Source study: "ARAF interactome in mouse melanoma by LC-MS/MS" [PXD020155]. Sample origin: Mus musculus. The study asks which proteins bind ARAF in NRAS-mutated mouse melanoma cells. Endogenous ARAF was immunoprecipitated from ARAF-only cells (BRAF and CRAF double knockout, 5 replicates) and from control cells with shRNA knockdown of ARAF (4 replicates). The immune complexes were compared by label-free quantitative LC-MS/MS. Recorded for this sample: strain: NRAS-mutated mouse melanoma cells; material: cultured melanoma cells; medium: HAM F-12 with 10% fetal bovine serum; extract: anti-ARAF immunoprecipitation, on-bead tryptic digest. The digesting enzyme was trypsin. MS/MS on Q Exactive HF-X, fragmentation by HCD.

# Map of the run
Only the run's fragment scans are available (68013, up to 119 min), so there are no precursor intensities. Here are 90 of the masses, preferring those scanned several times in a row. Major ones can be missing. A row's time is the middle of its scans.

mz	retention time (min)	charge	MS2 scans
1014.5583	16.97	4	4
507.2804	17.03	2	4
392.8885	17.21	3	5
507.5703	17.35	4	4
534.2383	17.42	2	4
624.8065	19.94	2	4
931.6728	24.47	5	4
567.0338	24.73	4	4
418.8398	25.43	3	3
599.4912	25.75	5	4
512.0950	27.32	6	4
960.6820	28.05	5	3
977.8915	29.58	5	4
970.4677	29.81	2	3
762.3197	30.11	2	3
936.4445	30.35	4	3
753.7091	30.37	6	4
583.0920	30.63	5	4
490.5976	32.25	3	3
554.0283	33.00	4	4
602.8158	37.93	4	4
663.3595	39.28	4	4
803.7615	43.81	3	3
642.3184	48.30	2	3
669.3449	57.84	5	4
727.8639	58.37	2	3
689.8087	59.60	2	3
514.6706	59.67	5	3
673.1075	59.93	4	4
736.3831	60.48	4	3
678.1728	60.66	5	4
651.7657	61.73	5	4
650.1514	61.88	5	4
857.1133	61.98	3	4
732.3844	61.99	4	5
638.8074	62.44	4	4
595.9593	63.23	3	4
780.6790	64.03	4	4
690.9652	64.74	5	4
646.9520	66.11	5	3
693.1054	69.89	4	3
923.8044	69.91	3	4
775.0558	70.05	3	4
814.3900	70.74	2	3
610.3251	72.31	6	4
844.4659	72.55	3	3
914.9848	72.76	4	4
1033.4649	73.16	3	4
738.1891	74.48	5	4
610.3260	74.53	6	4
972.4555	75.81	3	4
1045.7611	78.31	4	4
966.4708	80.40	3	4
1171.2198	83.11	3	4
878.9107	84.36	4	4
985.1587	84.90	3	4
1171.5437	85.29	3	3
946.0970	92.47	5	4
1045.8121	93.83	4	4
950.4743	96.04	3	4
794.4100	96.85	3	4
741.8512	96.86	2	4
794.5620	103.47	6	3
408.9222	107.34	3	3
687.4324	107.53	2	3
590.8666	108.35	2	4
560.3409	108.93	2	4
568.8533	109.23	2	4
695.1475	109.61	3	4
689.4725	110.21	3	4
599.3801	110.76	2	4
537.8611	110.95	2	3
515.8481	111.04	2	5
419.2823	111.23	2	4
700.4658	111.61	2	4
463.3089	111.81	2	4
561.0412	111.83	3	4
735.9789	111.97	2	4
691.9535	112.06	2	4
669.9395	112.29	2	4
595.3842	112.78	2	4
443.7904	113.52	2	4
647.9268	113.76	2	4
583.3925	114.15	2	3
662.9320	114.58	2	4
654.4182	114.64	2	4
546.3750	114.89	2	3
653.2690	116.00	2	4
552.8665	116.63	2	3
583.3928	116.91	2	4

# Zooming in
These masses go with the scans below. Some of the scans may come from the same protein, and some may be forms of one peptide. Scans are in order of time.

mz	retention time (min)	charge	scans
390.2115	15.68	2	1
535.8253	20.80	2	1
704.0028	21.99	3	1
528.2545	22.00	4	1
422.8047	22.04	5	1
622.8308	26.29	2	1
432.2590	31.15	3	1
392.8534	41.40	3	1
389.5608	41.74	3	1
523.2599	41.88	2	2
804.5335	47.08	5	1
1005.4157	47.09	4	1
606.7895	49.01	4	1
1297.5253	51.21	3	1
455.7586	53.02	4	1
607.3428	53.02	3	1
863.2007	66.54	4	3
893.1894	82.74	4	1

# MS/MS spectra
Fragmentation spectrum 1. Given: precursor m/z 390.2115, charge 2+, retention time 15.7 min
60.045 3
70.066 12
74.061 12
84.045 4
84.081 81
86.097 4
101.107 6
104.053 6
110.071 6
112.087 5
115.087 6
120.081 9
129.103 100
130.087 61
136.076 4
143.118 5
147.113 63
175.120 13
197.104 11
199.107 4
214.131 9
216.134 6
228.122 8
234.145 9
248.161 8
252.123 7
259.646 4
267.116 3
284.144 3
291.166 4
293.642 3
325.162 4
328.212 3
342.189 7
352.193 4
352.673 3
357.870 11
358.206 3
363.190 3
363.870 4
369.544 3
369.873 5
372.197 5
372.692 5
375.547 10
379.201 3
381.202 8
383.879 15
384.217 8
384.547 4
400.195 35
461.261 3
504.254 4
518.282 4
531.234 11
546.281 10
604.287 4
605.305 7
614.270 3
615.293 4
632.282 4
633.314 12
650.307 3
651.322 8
Candidates, best first:
1. GRQFGSK, probable
Matched peaks:
imm S 60.05
imm Q-NH3 84.05
imm K-NH3 84.08
imm K 101.11
imm R-NH3 112.09
imm F 120.08
y1-H2O 129.10
y1-NH3 130.09
y1 147.11
b2-NH3 197.10
b2 214.13
y2-H2O 216.13
y2 234.15
y3 291.17
b3-NH3 325.16
b3 342.19
p-H2O 2+ 381.20
a5 518.28
b5 546.28
b6-H2O 615.29
b6 633.31

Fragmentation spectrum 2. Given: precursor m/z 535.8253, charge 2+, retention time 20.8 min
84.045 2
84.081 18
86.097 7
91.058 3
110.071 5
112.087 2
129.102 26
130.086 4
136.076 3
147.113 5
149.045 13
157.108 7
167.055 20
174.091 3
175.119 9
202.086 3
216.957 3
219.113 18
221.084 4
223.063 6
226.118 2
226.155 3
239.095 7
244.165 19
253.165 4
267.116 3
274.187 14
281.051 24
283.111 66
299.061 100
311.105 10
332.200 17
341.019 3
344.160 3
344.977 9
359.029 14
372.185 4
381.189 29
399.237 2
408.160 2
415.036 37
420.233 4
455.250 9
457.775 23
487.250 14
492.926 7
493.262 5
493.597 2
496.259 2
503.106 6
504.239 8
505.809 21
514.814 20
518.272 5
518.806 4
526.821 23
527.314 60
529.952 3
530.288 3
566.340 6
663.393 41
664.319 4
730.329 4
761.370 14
Candidates, best first:
1. IREIREVR, probable
Matched peaks:
imm E-H2O 84.05
imm L/I 86.10
imm R-NH3 112.09
y1-H2O 157.11
y1 175.12
b2-NH3 253.17
y2 274.19
b3 399.24
p-H2O 2+ 526.82
p-NH3 2+ 527.31

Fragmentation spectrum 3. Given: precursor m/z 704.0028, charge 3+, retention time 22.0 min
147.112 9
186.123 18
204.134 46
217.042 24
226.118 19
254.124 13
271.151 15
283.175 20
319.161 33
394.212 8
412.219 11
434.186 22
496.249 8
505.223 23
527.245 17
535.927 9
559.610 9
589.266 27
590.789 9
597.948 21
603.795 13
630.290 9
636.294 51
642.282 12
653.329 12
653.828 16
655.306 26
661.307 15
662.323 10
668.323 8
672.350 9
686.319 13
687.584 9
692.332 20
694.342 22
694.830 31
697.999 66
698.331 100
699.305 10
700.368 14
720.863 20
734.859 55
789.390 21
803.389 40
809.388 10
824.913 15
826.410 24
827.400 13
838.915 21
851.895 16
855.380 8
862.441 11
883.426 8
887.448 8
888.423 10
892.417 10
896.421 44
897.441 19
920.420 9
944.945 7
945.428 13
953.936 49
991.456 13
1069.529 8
Candidates, best first:
1. NRHPGWSRGSVAYHADDGK, confident
Matched peaks:
y1 147.11
y2-H2O 186.12
y2 204.13
b2-NH3 254.12
b2 271.15
y3 319.16
y4 434.19
b8 2+ 496.25
y5 505.22
y6 642.28
b12 2+ 653.33
b12 2+ M+1 653.83
p-H2O 3+ 698.00
p-NH3 3+ 698.33
b13 2+ 734.86
b14 2+ 803.39
b15 2+ 838.92
y16 2+ 851.90
b16 2+ 896.42
y17 2+ 920.42
b17-NH3 2+ 945.43
b17 2+ 953.94

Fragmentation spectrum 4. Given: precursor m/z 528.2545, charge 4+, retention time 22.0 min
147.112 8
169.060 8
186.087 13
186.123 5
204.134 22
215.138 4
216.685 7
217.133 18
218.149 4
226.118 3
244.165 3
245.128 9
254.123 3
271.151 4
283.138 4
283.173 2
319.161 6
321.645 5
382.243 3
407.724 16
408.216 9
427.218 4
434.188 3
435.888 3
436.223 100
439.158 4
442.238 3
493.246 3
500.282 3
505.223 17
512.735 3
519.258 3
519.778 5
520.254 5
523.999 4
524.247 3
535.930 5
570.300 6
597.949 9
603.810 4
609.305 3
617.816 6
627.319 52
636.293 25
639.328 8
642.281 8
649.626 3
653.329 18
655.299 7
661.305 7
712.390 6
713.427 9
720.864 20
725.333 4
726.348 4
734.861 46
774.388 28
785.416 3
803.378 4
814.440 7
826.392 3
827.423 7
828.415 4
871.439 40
Same neutral mass as scan 3, at another charge and at about the same time. Recurring here: scan 3's b12 2+, b13 2+, y1, y2, y3, y4, y5 and y6.
Candidates, best first:
1. NRHPGWSRGSVAYHADDGK, confident
Matched peaks:
y1 147.11
y2-H2O 186.12
y2 204.13
b2-NH3 254.12
b2 271.15
y3 319.16
y6 2+ 321.65
y4 434.19
b12 3+ 435.89
HADD internal 439.16
y5 505.22
p-NH3 4+ 524.00
p-NH3 4+ M+1 524.25
b14 3+ 535.93
b16 3+ 597.95
b11 2+ 617.82
b17 3+ 636.29
y6 642.28
b12 2+ 653.33
b18 3+ 655.30
b13-NH3 2+ 726.35
b13 2+ 734.86

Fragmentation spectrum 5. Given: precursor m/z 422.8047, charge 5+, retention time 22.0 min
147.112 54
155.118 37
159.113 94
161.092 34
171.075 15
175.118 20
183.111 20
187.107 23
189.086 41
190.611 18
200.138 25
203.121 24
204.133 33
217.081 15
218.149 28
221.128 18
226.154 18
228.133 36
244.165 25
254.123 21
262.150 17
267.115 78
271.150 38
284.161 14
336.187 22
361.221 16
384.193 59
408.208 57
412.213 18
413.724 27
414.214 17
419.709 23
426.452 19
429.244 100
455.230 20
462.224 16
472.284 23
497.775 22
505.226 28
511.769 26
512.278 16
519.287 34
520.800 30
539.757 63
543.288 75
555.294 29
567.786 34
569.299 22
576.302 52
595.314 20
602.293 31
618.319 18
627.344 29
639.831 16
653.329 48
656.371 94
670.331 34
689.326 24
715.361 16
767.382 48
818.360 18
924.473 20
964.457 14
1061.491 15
The same neutral mass as scan 3, at another charge and at about the same time. The peaks in common include scan 3's b2, b12 2+, y1, y2 and y5.
Candidates, best first:
1. NRHPGWSRGSVAYHADDGK, probable
Matched peaks:
y1 147.11
y2-NH3 187.11
y2 204.13
b2-NH3 254.12
b2 271.15
b3 408.21
b11 3+ 412.21
y5 505.23
b12 2+ 653.33
b7-NH3 818.36

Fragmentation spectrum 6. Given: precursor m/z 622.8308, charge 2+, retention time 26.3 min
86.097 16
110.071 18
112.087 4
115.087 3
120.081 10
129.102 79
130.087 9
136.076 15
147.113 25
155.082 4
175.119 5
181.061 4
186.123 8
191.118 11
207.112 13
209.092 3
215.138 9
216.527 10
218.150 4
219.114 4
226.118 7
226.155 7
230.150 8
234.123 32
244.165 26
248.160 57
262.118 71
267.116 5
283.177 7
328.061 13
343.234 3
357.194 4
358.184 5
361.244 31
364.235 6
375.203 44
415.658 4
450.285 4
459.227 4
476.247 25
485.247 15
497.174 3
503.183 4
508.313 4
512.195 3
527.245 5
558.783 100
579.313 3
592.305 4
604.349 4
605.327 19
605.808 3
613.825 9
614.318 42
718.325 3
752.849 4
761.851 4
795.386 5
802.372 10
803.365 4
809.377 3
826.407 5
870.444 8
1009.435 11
Candidates, best first:
1. AFRYQERFK, probable
Matched peaks:
imm R-NH3 112.09
imm F 120.08
y1-H2O 129.10
y1-NH3 130.09
imm Y 136.08
y1 147.11
a2 191.12
b2 219.11
b3-NH3 358.18
y3 450.29
b7 2+ 476.25
p-H2O 2+ 613.83
p-NH3 2+ 614.32
b6 795.39
y6 870.44

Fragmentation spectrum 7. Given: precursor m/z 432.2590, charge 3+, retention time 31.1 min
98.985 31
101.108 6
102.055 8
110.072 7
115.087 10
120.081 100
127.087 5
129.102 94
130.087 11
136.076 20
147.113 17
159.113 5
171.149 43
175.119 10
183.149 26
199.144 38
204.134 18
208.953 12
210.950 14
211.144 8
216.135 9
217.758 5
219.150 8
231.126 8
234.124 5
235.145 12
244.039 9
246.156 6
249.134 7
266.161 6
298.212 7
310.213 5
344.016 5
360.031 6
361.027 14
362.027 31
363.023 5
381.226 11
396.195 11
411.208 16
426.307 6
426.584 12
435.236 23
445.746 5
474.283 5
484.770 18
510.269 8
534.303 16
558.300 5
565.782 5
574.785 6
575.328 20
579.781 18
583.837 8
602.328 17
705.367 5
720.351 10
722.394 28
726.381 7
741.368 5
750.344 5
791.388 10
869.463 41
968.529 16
Candidates, best first:
1. KVVVFFTRNGK, confident
Matched peaks:
a1 101.11
imm F 120.08
y1-H2O 129.10
y1-NH3 130.09
y1 147.11
y2 204.13
b2-NH3 211.14
VVV internal 298.21
b3-NH3 310.21
b4 426.31
p-NH3 3+ 426.58
y7 2+ 435.24
y4 474.28
y8 2+ 484.77
y9 2+ 534.30
y5-NH3 558.30
y5 575.33
y10 2+ 583.84
y6-NH3 705.37
y6 722.39
y7 869.46
y8 968.53

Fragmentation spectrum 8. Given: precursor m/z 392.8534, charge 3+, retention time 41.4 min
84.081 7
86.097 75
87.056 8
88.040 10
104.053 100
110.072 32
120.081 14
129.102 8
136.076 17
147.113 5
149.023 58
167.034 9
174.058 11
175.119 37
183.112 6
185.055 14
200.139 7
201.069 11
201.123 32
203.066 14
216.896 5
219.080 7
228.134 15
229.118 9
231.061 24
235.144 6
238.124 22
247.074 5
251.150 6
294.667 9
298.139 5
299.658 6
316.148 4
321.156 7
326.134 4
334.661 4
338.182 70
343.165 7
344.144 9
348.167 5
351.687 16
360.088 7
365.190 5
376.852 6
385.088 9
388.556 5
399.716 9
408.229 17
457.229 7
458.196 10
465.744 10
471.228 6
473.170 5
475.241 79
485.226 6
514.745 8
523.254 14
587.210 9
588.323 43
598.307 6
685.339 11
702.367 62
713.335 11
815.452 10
Candidates, best first:
1. MDDLNLHYR, confident
Matched peaks:
imm L/I 86.10
imm N 87.06
imm D 88.04
imm M 104.05
imm H 110.07
imm Y 136.08
y1 175.12
LN-CO internal 200.14
DL-CO internal 201.12
DD-CO internal 203.07
a2 219.08
LN internal 228.13
DL internal 229.12
DD internal 231.06
y3 2+ 238.12
b2 247.07
LH internal 251.15
y4 2+ 294.67
y2-NH3 321.16
y2 338.18
DDL internal 344.14
y5 2+ 351.69
NLH internal 365.19
y6-NH3 2+ 399.72
y6 2+ 408.23
y7-NH3 2+ 457.23
y7 2+ 465.74
y3 475.24
y8-NH3 2+ 514.75
y8 2+ 523.25
y4 588.32
y5-NH3 685.34
y5 702.37
y6 815.45

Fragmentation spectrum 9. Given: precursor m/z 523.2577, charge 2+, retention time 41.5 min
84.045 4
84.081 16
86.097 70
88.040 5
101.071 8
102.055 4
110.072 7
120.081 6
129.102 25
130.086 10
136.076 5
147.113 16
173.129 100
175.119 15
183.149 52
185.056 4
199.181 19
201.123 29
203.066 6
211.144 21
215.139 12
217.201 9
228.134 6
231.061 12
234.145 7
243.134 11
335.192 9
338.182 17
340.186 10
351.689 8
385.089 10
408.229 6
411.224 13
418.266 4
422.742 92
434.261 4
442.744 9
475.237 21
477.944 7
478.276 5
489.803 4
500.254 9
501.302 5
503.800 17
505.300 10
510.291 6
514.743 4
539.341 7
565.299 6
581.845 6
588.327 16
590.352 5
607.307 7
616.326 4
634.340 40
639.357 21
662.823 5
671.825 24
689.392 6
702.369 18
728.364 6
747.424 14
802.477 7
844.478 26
Against scan 8, the neutral mass is about 131.04 Da lighter. The peaks in common include scan 8's y1, y2, y3, y4, y5, y5 2+ and y6 2+.
Candidates, best first:
1. DDLNLHYR, probable
Matched peaks:
imm L/I 86.10
a1 88.04
imm H 110.07
imm Y 136.08
y1 175.12
a2 203.07
b2 231.06
y2 338.18
y5 2+ 351.69
y6 2+ 408.23
y3 475.24
LNLH internal 478.28
p-NH3 2+ 514.74
y4 588.33
y5 702.37

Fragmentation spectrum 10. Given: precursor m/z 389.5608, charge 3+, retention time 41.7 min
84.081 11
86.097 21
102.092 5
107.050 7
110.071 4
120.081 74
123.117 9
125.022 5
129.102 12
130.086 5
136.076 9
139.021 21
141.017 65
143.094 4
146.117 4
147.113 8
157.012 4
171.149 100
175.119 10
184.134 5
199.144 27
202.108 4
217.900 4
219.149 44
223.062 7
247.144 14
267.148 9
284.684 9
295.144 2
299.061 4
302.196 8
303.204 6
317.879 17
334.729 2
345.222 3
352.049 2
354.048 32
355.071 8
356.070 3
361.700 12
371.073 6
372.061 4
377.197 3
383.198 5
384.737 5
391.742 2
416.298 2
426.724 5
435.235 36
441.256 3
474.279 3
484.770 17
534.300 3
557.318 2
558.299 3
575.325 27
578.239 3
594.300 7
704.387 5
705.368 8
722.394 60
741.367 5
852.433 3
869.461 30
Against scan 7, this peptide measures about 128.09 Da lighter. Recurring here: that scan's y1, y4, y5, y6, y7, y7 2+, y8 2+ and y9 2+.
Candidates, best first:
1. VVVFFTRNGK, confident
Matched peaks:
imm K-NH3 84.08
imm F 120.08
y1-H2O 129.10
y1-NH3 130.09
y1 147.11
a2 171.15
b2 199.14
VF-CO internal 219.15
VF internal 247.14
FF-CO internal 267.15
FF internal 295.14
y6 2+ 361.70
y7-NH3 2+ 426.72
y7 2+ 435.24
y4 474.28
y8 2+ 484.77
y9 2+ 534.30
y5-H2O 557.32
y5-NH3 558.30
y5 575.33
y6-H2O 704.39
y6-NH3 705.37
y6 722.39
y7-NH3 852.43
y7 869.46

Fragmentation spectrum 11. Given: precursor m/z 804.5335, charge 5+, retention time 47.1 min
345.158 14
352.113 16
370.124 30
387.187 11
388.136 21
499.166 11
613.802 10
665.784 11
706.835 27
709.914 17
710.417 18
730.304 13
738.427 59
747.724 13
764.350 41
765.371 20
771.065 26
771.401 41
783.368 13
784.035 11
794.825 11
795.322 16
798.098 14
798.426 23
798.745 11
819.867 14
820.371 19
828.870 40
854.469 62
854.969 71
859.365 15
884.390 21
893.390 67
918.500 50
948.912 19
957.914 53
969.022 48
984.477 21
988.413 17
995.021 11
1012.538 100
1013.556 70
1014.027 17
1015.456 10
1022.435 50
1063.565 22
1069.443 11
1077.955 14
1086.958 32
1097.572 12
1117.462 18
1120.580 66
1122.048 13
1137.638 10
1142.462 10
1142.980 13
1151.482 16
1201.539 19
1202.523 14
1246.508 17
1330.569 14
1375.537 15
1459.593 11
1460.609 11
Candidates, best first:
1. NVMYLHQEGEEEEEEEEEEEDGEEIEQEHEGKK, confident
Matched peaks:
b3 345.16
EEE-H2O internal 370.12
EEE internal 388.14
y10 2+ 613.80
b11 2+ 665.78
y12 2+ 706.84
b12 2+ 730.30
y13 2+ 764.35
b13 2+ 794.83
b13 2+ M+1 795.32
y14-H2O 2+ 819.87
y14-NH3 2+ 820.37
y14 2+ 828.87
b14 2+ 859.37
y15-H2O 2+ 884.39
y15 2+ 893.39
y16-H2O 2+ 948.91
y16 2+ 957.91
y8 984.48
b16 2+ 988.41
b8 1015.46
y17 2+ 1022.44
y18-H2O 2+ 1077.96
y18 2+ 1086.96
y9 1097.57
y19-H2O 2+ 1142.46
y19-NH3 2+ 1142.98
y19 2+ 1151.48
b10 1201.54
b11 1330.57
b12 1459.59

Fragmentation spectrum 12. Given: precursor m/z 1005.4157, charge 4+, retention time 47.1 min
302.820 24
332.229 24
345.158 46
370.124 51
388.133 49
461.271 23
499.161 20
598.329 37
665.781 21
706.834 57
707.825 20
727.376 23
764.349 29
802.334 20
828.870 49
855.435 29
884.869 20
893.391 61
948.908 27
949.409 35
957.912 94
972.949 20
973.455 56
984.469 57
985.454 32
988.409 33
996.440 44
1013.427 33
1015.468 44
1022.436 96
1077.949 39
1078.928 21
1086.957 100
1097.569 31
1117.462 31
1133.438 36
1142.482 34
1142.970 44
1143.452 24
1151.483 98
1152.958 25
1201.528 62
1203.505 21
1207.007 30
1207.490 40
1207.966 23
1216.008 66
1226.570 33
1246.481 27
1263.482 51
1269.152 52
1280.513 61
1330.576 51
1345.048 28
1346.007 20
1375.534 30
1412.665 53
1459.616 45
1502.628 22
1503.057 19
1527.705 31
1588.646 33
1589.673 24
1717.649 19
The same neutral mass as scan 11, at another charge and at about the same time. Shared peaks include scan 11's y12 2+, y13 2+, y14 2+, y15 2+, y16 2+, y17 2+, y18 2+ and y19 2+.
Candidates, best first:
1. NVMYLHQEGEEEEEEEEEEEDGEEIEQEHEGKK, confident
Matched peaks:
y3 332.23
b3 345.16
EEE-H2O internal 370.12
EEE internal 388.13
y4 461.27
y5 598.33
b11 2+ 665.78
y12 2+ 706.83
y6 727.38
y13 2+ 764.35
y14 2+ 828.87
y7 855.44
y15-NH3 2+ 884.87
y15 2+ 893.39
y16-H2O 2+ 948.91
y16-NH3 2+ 949.41
y16 2+ 957.91
y8 984.47
b16 2+ 988.41
y17-H2O 2+ 1013.43
b8 1015.47
y17 2+ 1022.44
y18-H2O 2+ 1077.95
y18 2+ 1086.96
y9 1097.57
y28 3+ 1133.44
y19-H2O 2+ 1142.48
y19-NH3 2+ 1142.97
y19 2+ 1151.48
b10 1201.53
y20-H2O 2+ 1207.01
y20-NH3 2+ 1207.49
y20 2+ 1216.01
b20 2+ 1246.48
y21 2+ 1280.51
b11 1330.58
y22 2+ 1345.05
y12 1412.67
b12 1459.62
y13 1527.71
b13 1588.65

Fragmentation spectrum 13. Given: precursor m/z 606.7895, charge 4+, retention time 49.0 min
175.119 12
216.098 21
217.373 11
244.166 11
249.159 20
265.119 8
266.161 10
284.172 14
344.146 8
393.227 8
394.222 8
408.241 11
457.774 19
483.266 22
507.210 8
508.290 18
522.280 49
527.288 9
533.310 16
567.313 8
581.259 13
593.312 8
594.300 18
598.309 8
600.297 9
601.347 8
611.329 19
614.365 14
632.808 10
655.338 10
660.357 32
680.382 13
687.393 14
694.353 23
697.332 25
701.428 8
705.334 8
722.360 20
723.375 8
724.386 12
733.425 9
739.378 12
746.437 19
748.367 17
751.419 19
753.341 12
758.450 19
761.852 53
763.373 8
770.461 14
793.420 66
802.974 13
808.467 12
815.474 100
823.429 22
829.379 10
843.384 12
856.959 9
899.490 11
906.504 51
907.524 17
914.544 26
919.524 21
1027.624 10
Candidates, best first:
1. KGLSFFAFDHNEEYQQAQHK, confident
Matched peaks:
y2-H2O 266.16
y2 284.17
y3-H2O 394.22
y4 483.27
b5 533.31
y5-NH3 594.30
y5 611.33
b11 2+ 632.81
b6 680.38
b12 2+ 697.33
y6-NH3 722.36
y6 739.38
b7 751.42
b13-NH3 2+ 753.34
b13 2+ 761.85
b14 2+ 843.38

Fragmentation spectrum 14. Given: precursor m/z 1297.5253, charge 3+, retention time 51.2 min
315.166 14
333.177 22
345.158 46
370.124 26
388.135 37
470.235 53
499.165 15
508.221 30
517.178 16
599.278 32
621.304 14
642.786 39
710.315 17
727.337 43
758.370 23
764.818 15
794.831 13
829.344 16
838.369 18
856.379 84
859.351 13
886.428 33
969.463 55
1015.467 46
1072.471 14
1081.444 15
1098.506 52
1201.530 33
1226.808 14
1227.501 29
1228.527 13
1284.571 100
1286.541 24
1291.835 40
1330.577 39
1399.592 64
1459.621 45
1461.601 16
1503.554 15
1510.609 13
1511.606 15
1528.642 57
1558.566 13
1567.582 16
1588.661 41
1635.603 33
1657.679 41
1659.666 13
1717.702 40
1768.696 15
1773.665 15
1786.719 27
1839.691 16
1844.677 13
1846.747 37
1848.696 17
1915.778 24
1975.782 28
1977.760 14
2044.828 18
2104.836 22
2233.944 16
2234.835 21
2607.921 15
Relative to scan 11, this peptide measures about 128.08 Da lighter. The peaks in common include that scan's b3, b8, b10, b11, b12, b13 2+ and b14 2+. Moved by the same mass, divided by the ion's charge: scan 11's y12 2+ to 642.79 (y11 2+ here), y14 2+ to 764.82 (y13 2+ here), y15 2+ to 829.34 (y14 2+ here).
Candidates, best first:
1. NVMYLHQEGEEEEEEEEEEEDGEEIEQEHEGK, confident
Matched peaks:
y3-H2O 315.17
y3 333.18
b3 345.16
EEE-H2O internal 370.12
EEE internal 388.14
y4 470.24
b4 508.22
EEEE internal 517.18
y5 599.28
b5 621.30
y11 2+ 642.79
y6-NH3 710.32
y6 727.34
b6 758.37
y13 2+ 764.82
b13 2+ 794.83
y14 2+ 829.34
y7-H2O 838.37
y7 856.38
b14 2+ 859.35
b7 886.43
y8 969.46
b8 1015.47
y9 1098.51
b10 1201.53
y11 1284.57
p-NH3 3+ 1291.84
b11 1330.58
y12 1399.59
b12 1459.62
y13-H2O 1510.61
y13-NH3 1511.61
y13 1528.64
y26-NH3 2+ 1558.57
b13 1588.66
y14 1657.68
b14 1717.70
y15-H2O 1768.70
y15 1786.72
b15 1846.75
y16 1915.78
b16 1975.78
y17 2044.83
b17 2104.84

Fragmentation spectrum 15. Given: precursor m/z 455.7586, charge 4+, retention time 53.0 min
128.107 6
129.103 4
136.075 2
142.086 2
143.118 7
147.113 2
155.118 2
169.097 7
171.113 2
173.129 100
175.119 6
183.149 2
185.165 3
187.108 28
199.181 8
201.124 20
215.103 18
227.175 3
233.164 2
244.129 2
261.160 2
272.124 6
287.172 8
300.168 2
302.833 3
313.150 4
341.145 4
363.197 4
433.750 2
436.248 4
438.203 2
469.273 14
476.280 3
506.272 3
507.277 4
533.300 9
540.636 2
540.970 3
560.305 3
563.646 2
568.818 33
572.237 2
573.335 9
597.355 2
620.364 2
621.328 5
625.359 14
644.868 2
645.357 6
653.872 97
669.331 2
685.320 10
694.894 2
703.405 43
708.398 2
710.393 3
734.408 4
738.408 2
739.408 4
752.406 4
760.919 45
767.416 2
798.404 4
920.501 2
Candidates, best first:
1. SIVDVGLAQARHPLSTR, confident
Matched peaks:
GL-CO internal 143.12
GL internal 171.11
a2 173.13
y1 175.12
VD-CO internal 187.11
b2 201.12
VD internal 215.10
DVG internal 272.12
y5 2+ 287.17
y3 363.20
y7 2+ 433.75
y12 3+ 436.25
y8 2+ 469.27
y4 476.28
y9 2+ 533.30
y15 3+ 540.64
y10-NH3 2+ 560.31
y10 2+ 568.82
y5 573.34
y11 2+ 625.36
y12-H2O 2+ 644.87
y12-NH3 2+ 645.36
y12 2+ 653.87
y13-NH3 2+ 694.89
y13 2+ 703.41
y6 710.39
y14-NH3 2+ 752.41
y14 2+ 760.92
y8-NH3 920.50

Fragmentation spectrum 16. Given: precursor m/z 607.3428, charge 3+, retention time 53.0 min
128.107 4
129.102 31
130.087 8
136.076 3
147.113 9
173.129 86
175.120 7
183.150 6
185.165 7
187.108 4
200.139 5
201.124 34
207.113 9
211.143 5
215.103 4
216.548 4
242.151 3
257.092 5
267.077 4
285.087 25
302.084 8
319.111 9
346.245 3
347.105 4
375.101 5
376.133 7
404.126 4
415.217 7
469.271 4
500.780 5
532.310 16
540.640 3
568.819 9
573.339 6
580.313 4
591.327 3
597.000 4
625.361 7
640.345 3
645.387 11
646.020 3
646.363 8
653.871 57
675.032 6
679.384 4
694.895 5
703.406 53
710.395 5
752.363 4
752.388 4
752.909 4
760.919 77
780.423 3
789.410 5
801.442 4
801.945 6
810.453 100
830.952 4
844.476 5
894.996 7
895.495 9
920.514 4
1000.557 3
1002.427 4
The same neutral mass as scan 15, at another charge and at about the same time. Shared peaks include scan 15's y6, y8 2+, y10 2+, y11 2+, y12 2+, y13 2+, y14 2+ and y15 3+.
Candidates, best first:
1. SIVDVGLAQARHPLSTR, confident
Matched peaks:
a2 173.13
y1 175.12
PL-CO internal 183.15
VD-CO internal 187.11
b2 201.12
PL internal 211.14
VD internal 215.10
GLA internal 242.15
b4 415.22
y8 2+ 469.27
y15 3+ 540.64
y10 2+ 568.82
y5 573.34
y11 2+ 625.36
y12 2+ 653.87
y13-NH3 2+ 694.90
y13 2+ 703.41
y6 710.40
y14 2+ 760.92
y15-H2O 2+ 801.44
y15-NH3 2+ 801.95
y15 2+ 810.45
y8-NH3 920.51

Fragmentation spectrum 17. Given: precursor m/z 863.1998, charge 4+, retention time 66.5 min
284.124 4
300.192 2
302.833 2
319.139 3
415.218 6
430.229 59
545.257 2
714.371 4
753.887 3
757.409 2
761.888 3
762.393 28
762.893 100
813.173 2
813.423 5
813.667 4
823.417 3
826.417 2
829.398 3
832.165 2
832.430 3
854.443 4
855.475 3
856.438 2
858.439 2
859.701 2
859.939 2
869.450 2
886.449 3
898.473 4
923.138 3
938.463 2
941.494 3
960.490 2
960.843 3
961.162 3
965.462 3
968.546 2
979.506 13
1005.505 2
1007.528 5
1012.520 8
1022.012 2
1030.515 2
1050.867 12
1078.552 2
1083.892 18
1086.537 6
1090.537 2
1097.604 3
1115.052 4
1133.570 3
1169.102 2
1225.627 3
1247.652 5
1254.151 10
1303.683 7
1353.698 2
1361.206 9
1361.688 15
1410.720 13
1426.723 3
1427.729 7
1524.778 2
Candidates, best first:
1. SIVDVGLAQARHPLSTRSHYFEVEIVDPGEK, probable
Matched peaks:
PGE internal 284.12
b3 300.19
b4 415.22
y4 430.23
y5 545.26
y7 757.41
y29 4+ 813.17
y29 4+ M+1 813.42
y29 4+ M+2 813.67
y22 3+ 856.44
y8 886.45
b24 3+ 898.47
y25 3+ 960.49
y26 3+ 979.51
b27 3+ 1007.53
y27 3+ 1012.52
y28 3+ 1050.87
y29 3+ 1083.89

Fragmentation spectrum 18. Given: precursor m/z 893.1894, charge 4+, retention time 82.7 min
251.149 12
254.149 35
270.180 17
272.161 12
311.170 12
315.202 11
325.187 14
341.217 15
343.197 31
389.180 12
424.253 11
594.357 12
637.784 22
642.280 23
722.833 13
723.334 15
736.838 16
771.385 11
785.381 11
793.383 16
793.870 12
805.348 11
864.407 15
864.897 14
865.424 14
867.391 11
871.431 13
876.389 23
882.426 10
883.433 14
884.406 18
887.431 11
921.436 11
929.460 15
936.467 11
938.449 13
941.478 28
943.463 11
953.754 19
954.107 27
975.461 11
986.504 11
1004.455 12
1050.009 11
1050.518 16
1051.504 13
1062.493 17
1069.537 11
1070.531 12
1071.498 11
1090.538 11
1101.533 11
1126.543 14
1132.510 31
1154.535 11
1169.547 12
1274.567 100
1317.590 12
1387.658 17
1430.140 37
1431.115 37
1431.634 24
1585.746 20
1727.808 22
Candidates, best first:
1. GTIAVGLVPQYYSLDHQPGWLPDSVAYHADDGK, probable
Matched peaks:
b3-H2O 254.15
VGL internal 270.18
b3 272.16
a4 315.20
b4-H2O 325.19
IAVG internal 341.22
b4 343.20
PQY internal 389.18
b5-H2O 424.25
b7-H2O 594.36
y12 2+ 637.78
y6 642.28
y7 805.35
y16 2+ 864.41
y8 876.39
y24 3+ 921.44
y25 3+ 953.75
y9 975.46
y10 1062.49
y21 2+ 1154.54
y12 1274.57
y23 2+ 1317.59
y13 1387.66
y25 2+ 1430.14
y16 1727.81

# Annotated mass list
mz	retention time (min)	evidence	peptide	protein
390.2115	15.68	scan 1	GRQFGSK	Spryd3
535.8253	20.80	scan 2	IREIREVR	Spryd3
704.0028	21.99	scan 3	NRHPGWSRGSVAYHADDGK	Spryd3
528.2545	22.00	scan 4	NRHPGWSRGSVAYHADDGK	Spryd3
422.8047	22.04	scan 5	NRHPGWSRGSVAYHADDGK	Spryd3
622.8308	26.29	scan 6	AFRYQERFK	Spryd3
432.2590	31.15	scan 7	KVVVFFTRNGK	Spryd3
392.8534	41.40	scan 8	MDDLNLHYR	Spryd3
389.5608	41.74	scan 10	VVVFFTRNGK	Spryd3
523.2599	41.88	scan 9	DDLNLHYR	Spryd3
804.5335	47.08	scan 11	NVMYLHQEGEEEEEEEEEEEDGEEIEQEHEGKK	Spryd3
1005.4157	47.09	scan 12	NVMYLHQEGEEEEEEEEEEEDGEEIEQEHEGKK	Spryd3
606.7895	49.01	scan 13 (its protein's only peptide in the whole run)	KGLSFFAFDHNEEYQQAQHK	Tcf25 (rests on one peptide)
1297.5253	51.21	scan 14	NVMYLHQEGEEEEEEEEEEEDGEEIEQEHEGK	Spryd3
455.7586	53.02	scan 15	SIVDVGLAQARHPLSTR	Spryd3
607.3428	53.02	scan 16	SIVDVGLAQARHPLSTR	Spryd3
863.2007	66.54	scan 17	SIVDVGLAQARHPLSTRSHYFEVEIVDPGEK	Spryd3
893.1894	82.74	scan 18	GTIAVGLVPQYYSLDHQPGWLPDSVAYHADDGK	Spryd3

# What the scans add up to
- Scans 1, 2, 3, 4, 5, 6, 7, 8, 9, 10, 11, 12, 14, 15, 16, 17 and 18: 13 peptides of SPRY domain containing 3 (Spryd3, E9Q9B3). These scans cover residues 15-23, 31-47, 92-124, 132-138, 241-271, 286-304 and 364-406 of its 442 residues.